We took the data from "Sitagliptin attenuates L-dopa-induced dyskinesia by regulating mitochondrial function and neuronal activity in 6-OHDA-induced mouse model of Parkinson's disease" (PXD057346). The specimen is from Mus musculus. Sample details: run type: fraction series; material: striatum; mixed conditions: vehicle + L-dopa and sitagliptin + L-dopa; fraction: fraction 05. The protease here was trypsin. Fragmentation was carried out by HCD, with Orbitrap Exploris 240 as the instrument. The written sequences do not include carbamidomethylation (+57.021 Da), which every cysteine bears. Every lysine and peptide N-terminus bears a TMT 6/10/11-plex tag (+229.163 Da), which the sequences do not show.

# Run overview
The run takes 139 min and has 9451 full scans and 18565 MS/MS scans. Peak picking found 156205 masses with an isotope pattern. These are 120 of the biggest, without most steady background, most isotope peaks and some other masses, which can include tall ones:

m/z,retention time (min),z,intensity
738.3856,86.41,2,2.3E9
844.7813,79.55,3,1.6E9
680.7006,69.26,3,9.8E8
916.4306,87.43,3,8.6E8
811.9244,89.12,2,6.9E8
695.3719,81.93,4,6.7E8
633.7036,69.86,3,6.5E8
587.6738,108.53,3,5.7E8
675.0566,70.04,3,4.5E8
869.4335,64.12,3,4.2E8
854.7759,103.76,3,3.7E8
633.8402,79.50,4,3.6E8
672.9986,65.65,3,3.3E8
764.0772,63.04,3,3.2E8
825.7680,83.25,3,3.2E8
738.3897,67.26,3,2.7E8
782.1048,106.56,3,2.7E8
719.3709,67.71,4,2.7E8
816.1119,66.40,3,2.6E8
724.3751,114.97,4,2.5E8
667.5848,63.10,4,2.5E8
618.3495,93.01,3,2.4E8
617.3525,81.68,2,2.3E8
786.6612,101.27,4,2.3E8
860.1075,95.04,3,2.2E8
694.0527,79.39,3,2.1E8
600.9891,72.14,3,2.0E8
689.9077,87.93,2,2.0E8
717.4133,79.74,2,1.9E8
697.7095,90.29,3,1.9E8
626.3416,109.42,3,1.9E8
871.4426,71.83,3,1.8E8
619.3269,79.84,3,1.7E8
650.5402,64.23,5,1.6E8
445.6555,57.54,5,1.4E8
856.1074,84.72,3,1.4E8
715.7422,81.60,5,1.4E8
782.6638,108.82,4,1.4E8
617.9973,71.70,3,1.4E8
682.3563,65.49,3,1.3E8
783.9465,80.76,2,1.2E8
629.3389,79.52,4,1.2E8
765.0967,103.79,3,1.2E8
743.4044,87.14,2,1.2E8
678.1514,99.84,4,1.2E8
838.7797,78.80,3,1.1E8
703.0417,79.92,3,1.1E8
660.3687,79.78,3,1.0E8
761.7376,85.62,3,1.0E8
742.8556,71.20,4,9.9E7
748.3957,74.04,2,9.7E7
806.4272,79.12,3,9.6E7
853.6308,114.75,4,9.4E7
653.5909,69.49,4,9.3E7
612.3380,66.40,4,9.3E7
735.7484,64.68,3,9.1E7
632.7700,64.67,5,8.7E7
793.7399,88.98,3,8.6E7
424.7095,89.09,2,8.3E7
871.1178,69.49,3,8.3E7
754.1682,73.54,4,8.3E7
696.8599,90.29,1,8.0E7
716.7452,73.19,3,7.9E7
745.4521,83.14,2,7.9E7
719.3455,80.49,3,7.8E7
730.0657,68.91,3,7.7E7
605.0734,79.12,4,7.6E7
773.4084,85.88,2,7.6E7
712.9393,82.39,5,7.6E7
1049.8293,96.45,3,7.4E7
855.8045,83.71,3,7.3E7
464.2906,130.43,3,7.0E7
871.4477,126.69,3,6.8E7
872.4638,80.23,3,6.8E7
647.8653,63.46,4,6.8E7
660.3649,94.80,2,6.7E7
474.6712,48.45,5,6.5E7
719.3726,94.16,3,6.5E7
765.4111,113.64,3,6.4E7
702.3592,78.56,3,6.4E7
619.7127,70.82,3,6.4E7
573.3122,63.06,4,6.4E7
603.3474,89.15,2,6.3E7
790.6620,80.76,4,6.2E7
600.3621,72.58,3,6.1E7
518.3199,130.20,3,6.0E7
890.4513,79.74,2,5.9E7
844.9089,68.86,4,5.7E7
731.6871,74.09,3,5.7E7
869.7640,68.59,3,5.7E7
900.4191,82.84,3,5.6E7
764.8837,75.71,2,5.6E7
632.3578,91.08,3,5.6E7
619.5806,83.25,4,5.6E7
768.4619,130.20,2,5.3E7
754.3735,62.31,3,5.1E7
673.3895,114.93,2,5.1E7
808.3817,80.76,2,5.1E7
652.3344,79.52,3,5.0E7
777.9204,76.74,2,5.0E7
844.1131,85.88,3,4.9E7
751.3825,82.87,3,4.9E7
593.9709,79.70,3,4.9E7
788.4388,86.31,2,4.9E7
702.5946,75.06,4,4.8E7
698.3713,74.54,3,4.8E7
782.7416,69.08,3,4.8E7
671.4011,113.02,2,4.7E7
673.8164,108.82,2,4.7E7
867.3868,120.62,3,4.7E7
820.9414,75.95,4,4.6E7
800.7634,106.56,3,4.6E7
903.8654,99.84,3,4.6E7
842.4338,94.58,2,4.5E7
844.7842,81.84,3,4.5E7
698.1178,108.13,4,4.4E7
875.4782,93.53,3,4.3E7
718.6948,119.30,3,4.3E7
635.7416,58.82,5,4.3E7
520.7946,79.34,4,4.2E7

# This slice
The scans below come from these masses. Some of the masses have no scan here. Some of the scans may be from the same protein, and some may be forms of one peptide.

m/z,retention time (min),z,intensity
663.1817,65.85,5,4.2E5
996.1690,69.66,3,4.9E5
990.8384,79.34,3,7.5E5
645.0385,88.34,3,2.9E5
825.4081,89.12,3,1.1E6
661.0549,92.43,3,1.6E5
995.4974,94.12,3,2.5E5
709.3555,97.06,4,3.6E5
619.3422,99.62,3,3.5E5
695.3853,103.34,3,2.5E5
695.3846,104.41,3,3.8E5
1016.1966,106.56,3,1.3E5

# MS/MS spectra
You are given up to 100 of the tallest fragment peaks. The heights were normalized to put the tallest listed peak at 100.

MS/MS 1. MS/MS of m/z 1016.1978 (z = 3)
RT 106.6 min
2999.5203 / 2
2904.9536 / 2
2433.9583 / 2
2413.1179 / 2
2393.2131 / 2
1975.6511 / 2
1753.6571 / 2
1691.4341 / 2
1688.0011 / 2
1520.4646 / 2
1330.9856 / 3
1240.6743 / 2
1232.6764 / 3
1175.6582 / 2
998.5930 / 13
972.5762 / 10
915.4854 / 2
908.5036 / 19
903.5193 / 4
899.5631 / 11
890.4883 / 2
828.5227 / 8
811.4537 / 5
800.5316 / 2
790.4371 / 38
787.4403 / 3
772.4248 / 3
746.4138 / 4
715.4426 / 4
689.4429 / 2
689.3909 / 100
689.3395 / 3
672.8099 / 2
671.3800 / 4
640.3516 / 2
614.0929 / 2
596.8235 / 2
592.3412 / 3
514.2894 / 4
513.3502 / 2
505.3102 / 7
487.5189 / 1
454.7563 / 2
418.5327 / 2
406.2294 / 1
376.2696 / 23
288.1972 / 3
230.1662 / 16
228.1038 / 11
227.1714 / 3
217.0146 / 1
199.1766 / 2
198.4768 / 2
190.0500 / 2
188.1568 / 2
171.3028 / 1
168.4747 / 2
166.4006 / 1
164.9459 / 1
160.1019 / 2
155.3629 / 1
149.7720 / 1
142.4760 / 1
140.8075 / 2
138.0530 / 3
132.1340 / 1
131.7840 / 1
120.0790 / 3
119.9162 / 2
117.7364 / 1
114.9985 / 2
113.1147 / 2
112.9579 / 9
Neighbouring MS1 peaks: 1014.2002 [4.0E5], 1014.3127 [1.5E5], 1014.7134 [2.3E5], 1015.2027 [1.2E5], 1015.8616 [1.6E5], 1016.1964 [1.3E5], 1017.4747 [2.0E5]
Matched peaks: y2 = 288.1972, y4 = 514.2894, y7 = 811.4537, y7^2 = 406.2294, y8 = 908.5036, y8^2 = 454.7563, y11 = 1175.6582, y12 = 1232.6764, b3 = 513.3502, b5 = 715.4426, b6 = 828.5227, b7 = 899.5631, b10 = 1240.6743, y8-H2O = 890.4883, a6 = 800.5316, whole tag = 230.1662
What it could be:
1) LGLTTLAPEDM[+15.9949]GPGAGSGPGLPPSLPELR as its M+1 isotope (0.75)
2) LGLTTLAPEDMGP[+15.9949]GAGSGPGLPPSLPELR as its M+1 isotope (0.15)
Too few site-determining ions to place the modification firmly.
From: Neuralized-like protein 4 (Neurl4, Q5NCX5)

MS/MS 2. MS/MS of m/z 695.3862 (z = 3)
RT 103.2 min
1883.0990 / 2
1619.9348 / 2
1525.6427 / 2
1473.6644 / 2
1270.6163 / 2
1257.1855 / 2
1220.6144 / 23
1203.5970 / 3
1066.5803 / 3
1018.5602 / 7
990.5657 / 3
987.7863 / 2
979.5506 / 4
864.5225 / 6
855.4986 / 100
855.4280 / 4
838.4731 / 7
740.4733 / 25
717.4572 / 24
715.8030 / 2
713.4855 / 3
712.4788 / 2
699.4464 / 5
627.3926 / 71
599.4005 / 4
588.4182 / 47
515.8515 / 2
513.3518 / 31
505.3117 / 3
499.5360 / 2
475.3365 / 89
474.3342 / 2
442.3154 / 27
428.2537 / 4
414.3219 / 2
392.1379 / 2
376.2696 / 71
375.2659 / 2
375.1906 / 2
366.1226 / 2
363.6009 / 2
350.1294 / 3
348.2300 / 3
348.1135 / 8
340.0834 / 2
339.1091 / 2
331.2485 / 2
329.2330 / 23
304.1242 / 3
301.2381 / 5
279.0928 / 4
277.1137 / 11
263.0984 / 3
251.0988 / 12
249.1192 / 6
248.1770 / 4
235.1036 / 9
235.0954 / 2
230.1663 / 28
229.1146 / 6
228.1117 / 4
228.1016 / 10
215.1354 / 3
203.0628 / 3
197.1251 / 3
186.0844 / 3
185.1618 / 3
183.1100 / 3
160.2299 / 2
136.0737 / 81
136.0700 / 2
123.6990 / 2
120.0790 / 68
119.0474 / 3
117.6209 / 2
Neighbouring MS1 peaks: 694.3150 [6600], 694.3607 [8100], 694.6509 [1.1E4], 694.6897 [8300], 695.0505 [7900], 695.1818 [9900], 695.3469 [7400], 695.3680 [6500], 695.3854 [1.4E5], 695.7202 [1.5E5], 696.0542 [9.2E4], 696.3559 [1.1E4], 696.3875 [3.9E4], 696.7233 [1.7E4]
Matched peaks: y1 = 376.2696, y2 = 475.3365, y3 = 588.4182, y4 = 717.4572, y5 = 864.5225, y6 = 979.5506, y7 = 1066.5803, b1 = 329.2330, b2 = 442.3154, b3 = 513.3518, b4 = 627.3926, b5 = 740.4733, b6 = 855.4986, b7 = 1018.5602, b9 = 1220.6144, y4-H2O = 699.4464, b6-NH3 = 838.4731, b9-NH3 = 1203.5970, a1 = 301.2381, a2 = 414.3219, a4 = 599.4005, a5 = 712.4788, a7 = 990.5657, internal-AN = 186.0844, internal-SD = 203.0628, internal-LD = 229.1146, internal-DF-CO = 235.1036, internal-FQ[+0.9840]-CO = 249.1192, internal-YS = 251.0988, internal-DF = 263.0984, internal-FQ[+0.9840] = 277.1137, internal-DY = 279.0928, internal-DYS-H2O = 348.1135, internal-SDF = 350.1294, internal-DYS = 366.1226, internal-DFQ[+0.9840] = 392.1379, Imm-F = 120.0790, Imm-Y = 136.0737, whole tag = 230.1663
What it could be:
1) VIANLDYSDFQ[+0.9840]IVK (0.99)
From: Acylphosphatase-1 (Acyp1, P56376)

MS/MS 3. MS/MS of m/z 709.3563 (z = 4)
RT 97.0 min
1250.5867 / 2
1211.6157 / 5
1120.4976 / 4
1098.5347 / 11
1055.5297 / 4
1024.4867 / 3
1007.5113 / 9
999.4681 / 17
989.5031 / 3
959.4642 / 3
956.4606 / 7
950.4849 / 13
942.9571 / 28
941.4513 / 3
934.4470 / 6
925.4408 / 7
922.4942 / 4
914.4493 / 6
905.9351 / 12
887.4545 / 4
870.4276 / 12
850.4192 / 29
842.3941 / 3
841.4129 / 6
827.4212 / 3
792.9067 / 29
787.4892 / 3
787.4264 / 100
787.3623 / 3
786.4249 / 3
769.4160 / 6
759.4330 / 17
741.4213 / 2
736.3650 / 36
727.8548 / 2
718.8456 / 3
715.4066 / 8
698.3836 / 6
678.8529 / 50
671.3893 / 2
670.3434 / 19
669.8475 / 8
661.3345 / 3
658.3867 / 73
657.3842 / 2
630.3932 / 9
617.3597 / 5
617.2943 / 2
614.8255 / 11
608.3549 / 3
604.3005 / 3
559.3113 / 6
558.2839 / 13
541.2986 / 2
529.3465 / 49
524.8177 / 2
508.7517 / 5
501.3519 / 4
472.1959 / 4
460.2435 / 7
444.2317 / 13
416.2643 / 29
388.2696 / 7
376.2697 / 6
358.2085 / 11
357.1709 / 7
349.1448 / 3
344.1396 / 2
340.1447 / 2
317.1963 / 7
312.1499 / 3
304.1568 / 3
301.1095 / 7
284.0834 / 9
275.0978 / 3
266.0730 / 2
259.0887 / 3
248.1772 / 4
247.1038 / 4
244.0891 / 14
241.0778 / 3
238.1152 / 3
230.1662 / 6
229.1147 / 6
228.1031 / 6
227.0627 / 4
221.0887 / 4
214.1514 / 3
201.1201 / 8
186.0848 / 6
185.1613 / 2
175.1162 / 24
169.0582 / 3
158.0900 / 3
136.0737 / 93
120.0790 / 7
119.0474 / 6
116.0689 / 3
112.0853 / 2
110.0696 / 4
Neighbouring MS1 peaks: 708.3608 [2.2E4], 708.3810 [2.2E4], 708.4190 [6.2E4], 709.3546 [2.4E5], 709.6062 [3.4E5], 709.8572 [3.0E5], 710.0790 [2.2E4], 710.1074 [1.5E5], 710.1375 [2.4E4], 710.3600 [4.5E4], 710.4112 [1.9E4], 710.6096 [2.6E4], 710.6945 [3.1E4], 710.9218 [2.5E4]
Matched peaks: y1 = 175.1162, y2 = 304.1568, y4 = 460.2435, y5 = 559.3113, y6 = 715.4066, y6^2 = 358.2085, y8 = 887.4545, y8^2 = 444.2317, y9^2 = 508.7517, y10^2 = 558.2839, y11^2 = 614.8255, y12^2 = 678.8529, y13^2 = 736.3650, y14^2 = 792.9067, y15^2 = 850.4192, y16^2 = 914.4493, y17^2 = 942.9571, y18^2 = 1024.4867, b1 = 317.1963, b2 = 416.2643, b3 = 529.3465, b4 = 658.3867, b5 = 787.4264, b6 = 950.4849, b7 = 1007.5113, b9 = 1250.5867, y1-NH3 = 158.0900, y5-H2O = 541.2986, y6-NH3 = 698.3836, y8-NH3 = 870.4276, y9-NH3 = 999.4681, y10-NH3 = 1098.5347, y11-NH3 = 1211.6157, y12-H2O^2 = 669.8475, y12-NH3^2 = 670.3434, y13-NH3^2 = 727.8548, y15-H2O^2 = 841.4129, y16-NH3^2 = 905.9351, y17-NH3^2 = 934.4470, b5-H2O = 769.4160, b7-H2O = 989.5031, a2 = 388.2696, a3 = 501.3519, a4 = 630.3932, a5 = 759.4330, a6 = 922.4942, internal-GQ = 186.0848, internal-DL-CO = 201.1201, internal-YG = 221.0887, internal-DL = 229.1147, internal-EE-H2O = 241.0778, internal-QD = 244.0891, internal-EE = 259.0887, internal-GQD = 301.1095, internal-DLD = 344.1396, internal-YGQ = 349.1448, internal-QDL = 357.1709, internal-QDLD = 472.1959, Imm-R-NH3 = 112.0853, Imm-Y = 136.0737, whole tag = 230.1662
What it could be:
1) SVLEEYGQDLDQLVEGDRVGVER (0.99)
From: Neuralized-like protein 4 (Neurl4, Q5NCX5)

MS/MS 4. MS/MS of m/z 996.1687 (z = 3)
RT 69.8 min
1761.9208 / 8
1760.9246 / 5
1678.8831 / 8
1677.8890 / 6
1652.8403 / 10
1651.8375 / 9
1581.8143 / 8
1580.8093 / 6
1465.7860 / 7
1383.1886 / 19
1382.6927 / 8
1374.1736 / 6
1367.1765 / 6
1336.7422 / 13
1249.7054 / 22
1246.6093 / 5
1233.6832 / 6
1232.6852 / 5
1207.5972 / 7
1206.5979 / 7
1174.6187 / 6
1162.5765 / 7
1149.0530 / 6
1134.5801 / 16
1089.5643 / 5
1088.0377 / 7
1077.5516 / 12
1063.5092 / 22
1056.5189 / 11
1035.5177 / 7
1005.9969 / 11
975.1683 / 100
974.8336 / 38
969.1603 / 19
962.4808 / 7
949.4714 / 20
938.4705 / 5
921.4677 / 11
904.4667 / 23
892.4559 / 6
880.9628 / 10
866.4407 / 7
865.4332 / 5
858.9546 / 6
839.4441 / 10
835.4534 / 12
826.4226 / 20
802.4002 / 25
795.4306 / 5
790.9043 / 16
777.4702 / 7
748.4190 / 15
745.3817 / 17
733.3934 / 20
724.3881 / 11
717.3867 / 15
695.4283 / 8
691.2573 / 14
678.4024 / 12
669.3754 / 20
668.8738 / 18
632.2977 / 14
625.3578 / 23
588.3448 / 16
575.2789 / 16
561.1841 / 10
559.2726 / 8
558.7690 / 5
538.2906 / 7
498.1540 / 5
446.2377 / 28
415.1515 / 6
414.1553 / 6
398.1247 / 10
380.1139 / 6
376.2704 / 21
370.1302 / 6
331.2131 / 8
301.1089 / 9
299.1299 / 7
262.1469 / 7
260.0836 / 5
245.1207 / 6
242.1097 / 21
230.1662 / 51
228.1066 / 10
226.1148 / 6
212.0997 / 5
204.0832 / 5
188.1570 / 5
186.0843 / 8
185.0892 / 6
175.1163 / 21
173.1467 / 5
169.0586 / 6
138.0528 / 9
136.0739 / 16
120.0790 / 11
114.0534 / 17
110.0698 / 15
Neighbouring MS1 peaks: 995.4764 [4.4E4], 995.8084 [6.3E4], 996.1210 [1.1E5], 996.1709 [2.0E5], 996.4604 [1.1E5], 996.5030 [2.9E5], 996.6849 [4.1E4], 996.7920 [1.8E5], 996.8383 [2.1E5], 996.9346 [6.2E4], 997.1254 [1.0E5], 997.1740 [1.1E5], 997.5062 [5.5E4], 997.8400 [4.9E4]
Matched peaks: y1 = 175.1163, y2 = 262.1469, y4 = 538.2906, y6 = 748.4190, y7 = 835.4534, y9 = 1077.5516, y10 = 1206.5979, y13 = 1677.8890, y13^2 = 839.4441, b1 = 331.2131, b2 = 446.2377, b3 = 575.2789, b4 = 632.2977, b5 = 745.3817, b6 = 802.4002, b7 = 949.4714, b8 = 1063.5092, b9 = 1162.5765, y2-NH3 = 245.1207, y14-CH4SO = 1760.9246, a5 = 717.3867, a7 = 921.4677, a8 = 1035.5177, a9 = 1134.5801, parent-CH4SO^3 = 974.8336, internal-NSP = 299.1299, Imm-F = 120.0790, Imm-Y = 136.0739, whole tag = 230.1662, parent-CH4SO^3 isotope = 975.1683, y10 isotope = 1207.5972, y13 isotope = 1678.8831, y14-CH4SO isotope = 1761.9208
What it could be:
1) TDEGLGFNVM[+15.9949]GGKEQNSPIYISR (0.99)
From: Protein lin-7 homolog A (Lin7a, Q8JZS0)

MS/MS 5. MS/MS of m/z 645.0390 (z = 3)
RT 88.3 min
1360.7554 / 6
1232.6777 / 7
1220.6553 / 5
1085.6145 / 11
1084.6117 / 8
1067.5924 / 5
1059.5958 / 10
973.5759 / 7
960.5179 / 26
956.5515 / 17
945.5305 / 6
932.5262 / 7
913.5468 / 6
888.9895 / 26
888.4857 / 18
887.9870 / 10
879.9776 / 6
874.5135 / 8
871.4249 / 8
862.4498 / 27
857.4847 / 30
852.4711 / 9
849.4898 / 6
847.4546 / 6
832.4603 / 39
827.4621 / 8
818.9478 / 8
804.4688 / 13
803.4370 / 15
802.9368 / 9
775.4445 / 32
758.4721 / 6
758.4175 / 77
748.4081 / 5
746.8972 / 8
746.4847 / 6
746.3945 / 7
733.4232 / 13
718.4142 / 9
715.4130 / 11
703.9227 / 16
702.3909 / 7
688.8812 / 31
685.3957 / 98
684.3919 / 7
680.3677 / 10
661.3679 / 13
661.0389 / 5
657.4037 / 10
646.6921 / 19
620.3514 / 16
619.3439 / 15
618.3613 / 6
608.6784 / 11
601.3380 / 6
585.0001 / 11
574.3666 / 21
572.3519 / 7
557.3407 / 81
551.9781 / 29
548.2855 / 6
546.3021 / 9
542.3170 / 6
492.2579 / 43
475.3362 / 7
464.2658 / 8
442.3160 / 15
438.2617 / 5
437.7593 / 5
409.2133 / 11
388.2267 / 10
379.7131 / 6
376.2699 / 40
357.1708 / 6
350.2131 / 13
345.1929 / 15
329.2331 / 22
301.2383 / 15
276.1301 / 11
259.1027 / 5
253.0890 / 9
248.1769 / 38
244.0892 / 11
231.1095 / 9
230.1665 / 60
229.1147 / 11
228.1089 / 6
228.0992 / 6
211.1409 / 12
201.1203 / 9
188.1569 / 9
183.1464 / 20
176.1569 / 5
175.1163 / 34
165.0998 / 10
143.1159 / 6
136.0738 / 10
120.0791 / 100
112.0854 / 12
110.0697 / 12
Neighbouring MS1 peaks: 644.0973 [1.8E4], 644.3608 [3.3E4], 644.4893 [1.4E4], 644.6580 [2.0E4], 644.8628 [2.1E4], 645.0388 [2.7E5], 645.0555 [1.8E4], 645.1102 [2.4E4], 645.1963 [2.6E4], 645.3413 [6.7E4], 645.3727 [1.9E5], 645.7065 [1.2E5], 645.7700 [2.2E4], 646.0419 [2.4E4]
Matched peaks: y1 = 175.1163, y3 = 409.2133, y6 = 775.4445, y6^2 = 388.2267, y7 = 874.5135, y7^2 = 437.7593, y8 = 973.5759, y11^2 = 688.8812, y12^2 = 746.3945, y13^2 = 802.9368, b1 = 329.2331, b2 = 442.3160, b3 = 557.3407, b4 = 685.3957, b5 = 832.4603, b6 = 960.5179, b7 = 1059.5958, y4-NH3 = 548.2855, y5-NH3 = 661.3679, y6-NH3 = 758.4175, y6-NH3^2 = 379.7131, y7-NH3 = 857.4847, y8-NH3 = 956.5515, y9-NH3 = 1084.6117, y9-H2O^2 = 542.3170, y11-NH3^2 = 680.3677, a1 = 301.2383, a4 = 657.4037, a5 = 804.4688, a6 = 932.5262, internal-PL-CO = 183.1464, internal-LD-CO = 201.1203, internal-PL = 211.1409, internal-LD = 229.1147, internal-DQ = 244.0892, internal-QF = 276.1301, internal-LDQ = 357.1708, internal-PLRFS = 601.3380, Imm-R-NH3 = 112.0854, Imm-F = 120.0791, whole tag = 230.1665, y7^2 isotope = 438.2617, y12^2 isotope = 746.8972, y13^2 isotope = 803.4370
What it could be:
1) VLDQFQVVPLRFSR (0.99)
From: VPS10 domain-containing receptor SorCS2 (Sorcs2, Q9EPR5)

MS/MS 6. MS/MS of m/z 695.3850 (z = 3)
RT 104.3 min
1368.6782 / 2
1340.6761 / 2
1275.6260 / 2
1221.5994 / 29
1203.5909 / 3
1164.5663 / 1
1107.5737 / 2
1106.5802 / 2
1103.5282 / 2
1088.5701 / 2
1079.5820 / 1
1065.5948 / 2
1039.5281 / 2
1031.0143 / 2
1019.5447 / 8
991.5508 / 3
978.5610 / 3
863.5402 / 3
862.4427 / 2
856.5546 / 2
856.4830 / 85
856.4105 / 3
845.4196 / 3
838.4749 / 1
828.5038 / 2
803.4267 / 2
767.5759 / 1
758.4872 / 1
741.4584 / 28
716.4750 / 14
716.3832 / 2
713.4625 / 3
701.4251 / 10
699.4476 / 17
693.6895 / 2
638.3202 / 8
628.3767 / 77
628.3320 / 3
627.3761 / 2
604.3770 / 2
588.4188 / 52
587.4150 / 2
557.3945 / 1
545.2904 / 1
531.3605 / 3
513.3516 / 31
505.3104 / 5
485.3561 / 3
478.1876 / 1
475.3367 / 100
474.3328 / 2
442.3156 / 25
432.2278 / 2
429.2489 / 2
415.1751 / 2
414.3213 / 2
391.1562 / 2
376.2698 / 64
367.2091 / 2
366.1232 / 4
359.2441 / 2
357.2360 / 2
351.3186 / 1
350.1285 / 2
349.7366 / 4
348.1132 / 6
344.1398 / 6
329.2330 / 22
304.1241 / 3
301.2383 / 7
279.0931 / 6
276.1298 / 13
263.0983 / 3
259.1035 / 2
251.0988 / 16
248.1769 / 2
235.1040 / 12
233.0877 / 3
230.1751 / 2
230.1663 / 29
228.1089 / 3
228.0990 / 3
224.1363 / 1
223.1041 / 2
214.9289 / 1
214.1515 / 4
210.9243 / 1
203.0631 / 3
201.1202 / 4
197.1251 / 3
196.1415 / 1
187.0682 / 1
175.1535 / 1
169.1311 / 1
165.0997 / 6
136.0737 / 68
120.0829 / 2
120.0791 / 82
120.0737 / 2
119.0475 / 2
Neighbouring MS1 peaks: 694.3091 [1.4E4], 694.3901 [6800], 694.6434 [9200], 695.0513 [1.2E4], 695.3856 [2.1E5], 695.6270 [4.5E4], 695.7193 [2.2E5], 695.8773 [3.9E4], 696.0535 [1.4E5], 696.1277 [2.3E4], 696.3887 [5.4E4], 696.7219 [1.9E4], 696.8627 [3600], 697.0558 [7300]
The same precursor as scan 2. A modification may sit on another residue here, which would move the fragments between the two sites. Recurring here: scan 2's b1, b2, b3, y1, y2 and y3.
Matched peaks: y1 = 376.2698, y2 = 475.3367, y3 = 588.4188, y4 = 716.4750, y5 = 863.5402, y6 = 978.5610, y7 = 1065.5948, b1 = 329.2330, b2 = 442.3156, b3 = 513.3516, b4 = 628.3767, b5 = 741.4584, b6 = 856.4830, b7 = 1019.5447, b8 = 1106.5802, b9 = 1221.5994, b10 = 1368.6782, y1-NH3 = 359.2441, y4-NH3 = 699.4476, b6-H2O = 838.4749, b8-H2O = 1088.5701, b9-H2O = 1203.5909, a1 = 301.2383, a2 = 414.3213, a3 = 485.3561, a5 = 713.4625, a7 = 991.5508, a10 = 1340.6761, internal-AN[+0.9840] = 187.0682, internal-SD = 203.0631, internal-YS-CO = 223.1041, internal-YS-H2O = 233.0877, internal-DF-CO = 235.1040, internal-YS = 251.0988, internal-DF = 263.0983, internal-FQ = 276.1298, internal-DY = 279.0931, internal-N[+0.9840]LD = 344.1398, internal-DYS-H2O = 348.1132, internal-SDF = 350.1285, internal-DYS = 366.1232, internal-DFQ = 391.1562, internal-AN[+0.9840]LD = 415.1751, internal-SDFQ = 478.1876, Imm-F = 120.0791, Imm-Y = 136.0737, whole tag = 230.1663, b8 isotope = 1107.5737
What it could be:
1) VIAN[+0.9840]LDYSDFQIVK (0.99)
From: Acylphosphatase-1 (Acyp1, P56376)

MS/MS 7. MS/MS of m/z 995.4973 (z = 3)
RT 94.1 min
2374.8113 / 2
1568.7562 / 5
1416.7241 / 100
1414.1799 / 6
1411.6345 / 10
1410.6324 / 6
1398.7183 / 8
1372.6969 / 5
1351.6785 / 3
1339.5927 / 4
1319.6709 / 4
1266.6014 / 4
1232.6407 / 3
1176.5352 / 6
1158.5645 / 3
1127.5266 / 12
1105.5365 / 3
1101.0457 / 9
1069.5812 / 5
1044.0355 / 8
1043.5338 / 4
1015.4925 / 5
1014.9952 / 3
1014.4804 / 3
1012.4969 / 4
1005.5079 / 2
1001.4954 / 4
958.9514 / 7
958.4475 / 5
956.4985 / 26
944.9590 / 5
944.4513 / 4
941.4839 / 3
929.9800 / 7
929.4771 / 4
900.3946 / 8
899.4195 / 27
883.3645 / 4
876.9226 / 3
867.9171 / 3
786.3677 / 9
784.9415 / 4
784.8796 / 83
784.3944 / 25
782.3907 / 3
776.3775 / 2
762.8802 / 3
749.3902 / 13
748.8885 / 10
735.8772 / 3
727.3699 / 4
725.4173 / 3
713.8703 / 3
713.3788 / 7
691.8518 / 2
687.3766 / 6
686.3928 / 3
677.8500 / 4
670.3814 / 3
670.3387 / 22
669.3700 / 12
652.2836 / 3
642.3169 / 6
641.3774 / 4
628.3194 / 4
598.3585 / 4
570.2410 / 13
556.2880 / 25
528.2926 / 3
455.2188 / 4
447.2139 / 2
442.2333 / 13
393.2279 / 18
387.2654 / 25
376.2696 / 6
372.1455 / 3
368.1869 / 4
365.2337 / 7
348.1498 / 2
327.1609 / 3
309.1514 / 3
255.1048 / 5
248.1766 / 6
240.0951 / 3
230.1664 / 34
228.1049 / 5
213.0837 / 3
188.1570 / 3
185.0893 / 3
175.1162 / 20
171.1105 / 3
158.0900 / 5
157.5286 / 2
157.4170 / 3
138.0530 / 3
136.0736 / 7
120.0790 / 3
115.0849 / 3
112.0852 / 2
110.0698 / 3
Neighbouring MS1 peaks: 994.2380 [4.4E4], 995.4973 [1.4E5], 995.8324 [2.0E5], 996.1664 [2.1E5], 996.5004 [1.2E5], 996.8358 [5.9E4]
Matched peaks: y1 = 175.1162, y3 = 387.2654, y8 = 956.4985, y9 = 1069.5812, y10 = 1232.6407, y11 = 1319.6709, y12 = 1416.7241, y16^2 = 929.4771, y18^2 = 1043.5338, y19^2 = 1101.0457, y20^2 = 1158.5645, b1 = 393.2279, b2 = 556.2880, b3 = 669.3700, b4 = 784.3944, b5 = 899.4195, b6 = 1012.4969, b7 = 1127.5266, b8^2 = 642.3169, b9^2 = 691.8518, b10^2 = 727.3699, b11 = 1568.7562, b11^2 = 784.8796, b13^2 = 876.9226, b14^2 = 958.4475, b15^2 = 1014.9952, y1-NH3 = 158.0900, y12-H2O = 1398.7183, b8-NH3 = 1266.6014, b13-H2O^2 = 867.9171, b17-NH3^2 = 1105.5365, a1 = 365.2337, a2 = 528.2926, a3 = 641.3774, internal-VA = 171.1105, internal-PS = 185.0893, internal-DP = 213.0837, internal-PTQ-H2O = 309.1514, internal-PTQ = 327.1609, internal-PSY = 348.1498, internal-QQD = 372.1455, internal-DRVA = 442.2333, internal-PTQQ = 455.2188, internal-PTQQD = 570.2410, Imm-R-NH3 = 112.0852, Imm-Y = 136.0736, whole tag = 230.1664, y16^2 isotope = 929.9800, b14^2 isotope = 958.9514, b15^2 isotope = 1015.4925, y18^2 isotope = 1044.0355
What it could be:
1) YYLN[+0.9840]DLDRVADPSYLPTQQDVLR (0.99)
From: Guanine nucleotide-binding protein G(q) subunit alpha (Gnaq, P21279)

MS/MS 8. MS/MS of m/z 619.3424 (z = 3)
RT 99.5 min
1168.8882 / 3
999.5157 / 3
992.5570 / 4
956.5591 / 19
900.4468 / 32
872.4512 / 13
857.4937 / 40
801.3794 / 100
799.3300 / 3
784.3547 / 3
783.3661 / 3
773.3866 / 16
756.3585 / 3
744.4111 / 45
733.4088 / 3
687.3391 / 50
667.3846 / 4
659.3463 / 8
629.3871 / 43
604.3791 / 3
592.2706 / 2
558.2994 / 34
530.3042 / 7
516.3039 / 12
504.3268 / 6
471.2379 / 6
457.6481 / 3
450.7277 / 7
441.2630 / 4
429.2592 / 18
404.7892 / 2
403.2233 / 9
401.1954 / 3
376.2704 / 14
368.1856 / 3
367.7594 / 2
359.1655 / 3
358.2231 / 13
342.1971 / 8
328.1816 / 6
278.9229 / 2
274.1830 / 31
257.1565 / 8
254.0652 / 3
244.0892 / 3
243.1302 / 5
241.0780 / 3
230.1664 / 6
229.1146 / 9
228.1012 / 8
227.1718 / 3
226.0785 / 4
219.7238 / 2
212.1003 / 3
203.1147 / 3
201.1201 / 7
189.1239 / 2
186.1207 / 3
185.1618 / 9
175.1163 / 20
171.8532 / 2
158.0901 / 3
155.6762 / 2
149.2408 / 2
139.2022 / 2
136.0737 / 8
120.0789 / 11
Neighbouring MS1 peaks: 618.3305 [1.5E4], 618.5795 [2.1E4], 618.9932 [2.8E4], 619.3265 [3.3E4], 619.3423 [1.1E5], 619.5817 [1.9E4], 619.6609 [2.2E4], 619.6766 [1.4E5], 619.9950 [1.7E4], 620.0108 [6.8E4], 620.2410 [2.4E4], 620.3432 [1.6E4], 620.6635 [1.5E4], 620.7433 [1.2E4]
Matched peaks: y1 = 175.1163, y2 = 274.1830, y3 = 403.2233, y4 = 516.3039, y5 = 629.3871, y6 = 744.4111, y7 = 857.4937, y8 = 956.5591, b1 = 358.2231, b2 = 429.2592, b3 = 558.2994, b4 = 687.3391, b5 = 801.3794, b6 = 900.4468, b7 = 999.5157, y1-NH3 = 158.0901, y2-NH3 = 257.1565, b5-H2O = 783.3661, b5-NH3 = 784.3547, a3 = 530.3042, a4 = 659.3463, a5 = 773.3866, a6 = 872.4512, internal-ID-CO = 201.1201, internal-EN-H2O = 226.0785, internal-IL = 227.1718, internal-ID = 229.1146, internal-LE = 243.1302, internal-EN = 244.0892, internal-VID = 328.1816, internal-IDI = 342.1971, internal-VIDI = 441.2630, internal-DILE = 471.2379, whole tag = 230.1664
What it could be:
1) QAEENVVIDILEVR (0.99)
From: VPS10 domain-containing receptor SorCS2 (Sorcs2, Q9EPR5)

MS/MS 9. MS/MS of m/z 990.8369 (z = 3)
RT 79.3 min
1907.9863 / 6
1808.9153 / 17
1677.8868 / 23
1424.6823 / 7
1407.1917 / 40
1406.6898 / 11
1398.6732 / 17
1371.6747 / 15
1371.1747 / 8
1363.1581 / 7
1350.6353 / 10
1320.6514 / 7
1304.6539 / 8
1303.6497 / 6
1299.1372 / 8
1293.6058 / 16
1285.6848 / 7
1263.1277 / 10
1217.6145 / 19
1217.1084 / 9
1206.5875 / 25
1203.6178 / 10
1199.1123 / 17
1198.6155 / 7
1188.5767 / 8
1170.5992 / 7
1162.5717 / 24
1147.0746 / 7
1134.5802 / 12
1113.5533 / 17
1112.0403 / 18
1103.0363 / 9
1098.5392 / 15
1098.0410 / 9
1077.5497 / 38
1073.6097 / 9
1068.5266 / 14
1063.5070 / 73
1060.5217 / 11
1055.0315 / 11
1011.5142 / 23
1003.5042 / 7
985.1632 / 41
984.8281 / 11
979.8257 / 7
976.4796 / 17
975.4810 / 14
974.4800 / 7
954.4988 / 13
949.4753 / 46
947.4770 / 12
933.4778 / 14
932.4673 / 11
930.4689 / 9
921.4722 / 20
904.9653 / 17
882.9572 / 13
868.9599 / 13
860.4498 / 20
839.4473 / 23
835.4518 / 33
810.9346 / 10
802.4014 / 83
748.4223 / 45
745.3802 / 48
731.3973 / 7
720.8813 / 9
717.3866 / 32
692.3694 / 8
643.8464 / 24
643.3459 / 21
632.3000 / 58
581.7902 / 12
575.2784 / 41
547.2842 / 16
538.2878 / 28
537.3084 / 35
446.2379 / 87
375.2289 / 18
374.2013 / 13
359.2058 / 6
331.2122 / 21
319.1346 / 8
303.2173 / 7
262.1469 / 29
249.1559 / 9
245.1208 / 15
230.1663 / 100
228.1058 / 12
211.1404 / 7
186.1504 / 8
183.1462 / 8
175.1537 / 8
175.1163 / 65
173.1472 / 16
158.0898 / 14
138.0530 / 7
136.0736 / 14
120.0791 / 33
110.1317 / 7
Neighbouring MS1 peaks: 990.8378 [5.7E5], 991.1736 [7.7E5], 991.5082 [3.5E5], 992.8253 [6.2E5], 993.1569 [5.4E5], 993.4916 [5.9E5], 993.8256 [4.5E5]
Relative to scan 4, the neutral mass is about 16.00 Da lighter. Recurring here: scan 4's y2, y4, y6, y7, y9, y10, y13 and y13^2.
Matched peaks: y1 = 175.1163, y2 = 262.1469, y3 = 375.2289, y4 = 538.2878, y6 = 748.4223, y7 = 835.4518, y9 = 1077.5497, y10 = 1206.5875, y12^2 = 810.9346, y13 = 1677.8868, y13^2 = 839.4473, y14 = 1808.9153, y14^2 = 904.9653, y15 = 1907.9863, y15^2 = 954.4988, y18^2 = 1113.5533, y20^2 = 1198.6155, y21^2 = 1263.1277, y22^2 = 1320.6514, b1 = 331.2122, b2 = 446.2379, b3 = 575.2784, b4 = 632.3000, b5 = 745.3802, b6 = 802.4014, b7 = 949.4753, b8 = 1063.5070, b9 = 1162.5717, b10 = 1293.6058, b11 = 1350.6353, b13^2 = 882.9572, b14^2 = 947.4770, b15^2 = 1011.5142, b16^2 = 1068.5266, b17^2 = 1112.0403, b19^2 = 1217.1084, y1-NH3 = 158.0898, y2-NH3 = 245.1208, y6-NH3 = 731.3973, y8-NH3 = 932.4673, y9-NH3 = 1060.5217, y10-H2O = 1188.5767, b17-H2O^2 = 1103.0363, a1 = 303.2173, a3 = 547.2842, a5 = 717.3866, a7 = 921.4722, a9 = 1134.5802, parent-H2O^3 = 984.8281, parent-NH3^3 = 985.1632, internal-PI-CO = 183.1462, internal-PI = 211.1404, internal-GFN = 319.1346, internal-PIY = 374.2013, Imm-F = 120.0791, Imm-Y = 136.0736, whole tag = 230.1663, y20^2 isotope = 1199.1123, b19^2 isotope = 1217.6145
What it could be:
1) TDEGLGFNVMGGKEQNSPIYISR (0.99)
From: Protein lin-7 homolog A (Lin7a, Q8JZS0)

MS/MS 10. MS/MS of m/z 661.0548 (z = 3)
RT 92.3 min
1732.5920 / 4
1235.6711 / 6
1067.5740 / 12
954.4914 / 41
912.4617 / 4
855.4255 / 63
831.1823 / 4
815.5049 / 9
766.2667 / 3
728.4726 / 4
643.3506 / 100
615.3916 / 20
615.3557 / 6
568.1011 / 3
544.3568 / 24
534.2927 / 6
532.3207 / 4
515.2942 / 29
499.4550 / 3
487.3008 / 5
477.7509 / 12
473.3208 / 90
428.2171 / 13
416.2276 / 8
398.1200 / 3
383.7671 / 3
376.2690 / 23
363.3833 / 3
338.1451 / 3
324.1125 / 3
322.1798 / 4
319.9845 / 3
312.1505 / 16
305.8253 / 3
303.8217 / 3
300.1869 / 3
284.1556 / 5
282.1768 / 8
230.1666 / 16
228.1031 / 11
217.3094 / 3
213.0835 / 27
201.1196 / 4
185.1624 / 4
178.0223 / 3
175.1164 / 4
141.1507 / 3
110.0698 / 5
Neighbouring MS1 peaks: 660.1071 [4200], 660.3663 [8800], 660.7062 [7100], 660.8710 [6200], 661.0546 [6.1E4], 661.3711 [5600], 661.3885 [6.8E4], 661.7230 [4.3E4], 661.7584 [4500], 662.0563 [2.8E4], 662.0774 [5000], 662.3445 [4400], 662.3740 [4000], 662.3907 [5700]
Matched peaks: y1 = 376.2690, y2 = 473.3208, y3 = 544.3568, y4 = 615.3916, y5 = 728.4726, y6 = 815.5049, b2 = 416.2276, b3 = 515.2942, b4 = 643.3506, b6 = 855.4255, b7 = 954.4914, b8 = 1067.5740, b10-H2O = 1235.6711, a3 = 487.3008, a4 = 615.3557, internal-SL = 201.1196, internal-PD = 213.0835, internal-LVS-H2O = 282.1768, internal-LVS = 300.1869, internal-PDV = 312.1505, whole tag = 230.1666
What it could be:
1) DAVQPDVLVSLAAPK (0.99)
From: YjeF N-terminal domain-containing protein 3 (Yjefn3, F6W8I0)

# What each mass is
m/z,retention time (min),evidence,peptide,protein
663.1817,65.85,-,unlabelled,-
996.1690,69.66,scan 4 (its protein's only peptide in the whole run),TDEGLGFNVM[+15.9949]GGKEQNSPIYISR,Lin7a (rests on one peptide)
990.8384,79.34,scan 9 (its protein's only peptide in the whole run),TDEGLGFNVMGGKEQNSPIYISR,Lin7a (rests on one peptide)
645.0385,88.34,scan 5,VLDQFQVVPLRFSR,Sorcs2
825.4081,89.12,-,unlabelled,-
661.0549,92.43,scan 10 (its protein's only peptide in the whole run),DAVQPDVLVSLAAPK,Yjefn3 (rests on one peptide)
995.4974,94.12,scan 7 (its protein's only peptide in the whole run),YYLN[+0.9840]DLDRVADPSYLPTQQDVLR,Gnaq (rests on one peptide)
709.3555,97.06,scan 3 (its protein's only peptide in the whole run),SVLEEYGQDLDQLVEGDRVGVER,Neurl4 (rests on one peptide)
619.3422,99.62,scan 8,QAEENVVIDILEVR,Sorcs2
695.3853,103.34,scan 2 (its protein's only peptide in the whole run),VIANLDYSDFQ[+0.9840]IVK,Acyp1 (rests on one peptide)
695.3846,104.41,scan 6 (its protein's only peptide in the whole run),VIAN[+0.9840]LDYSDFQIVK,Acyp1 (rests on one peptide)
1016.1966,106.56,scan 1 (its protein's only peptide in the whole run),LGLTTLAPEDM[+15.9949]GPGAGSGPGLPPSLPELR as its M+1 isotope (site uncertain),Neurl4 (rests on one peptide)

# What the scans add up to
- Scans 1 and 3: 2 peptides of Neuralized-like protein 4 (Neurl4, Q5NCX5). These scans cover residues 143-165 and 975-1003 of its 1563 residues.
- Scans 5 and 8: 2 peptides of VPS10 domain-containing receptor SorCS2 (Sorcs2, Q9EPR5). These scans cover residues 436-449 and 955-968 of its 1159 residues.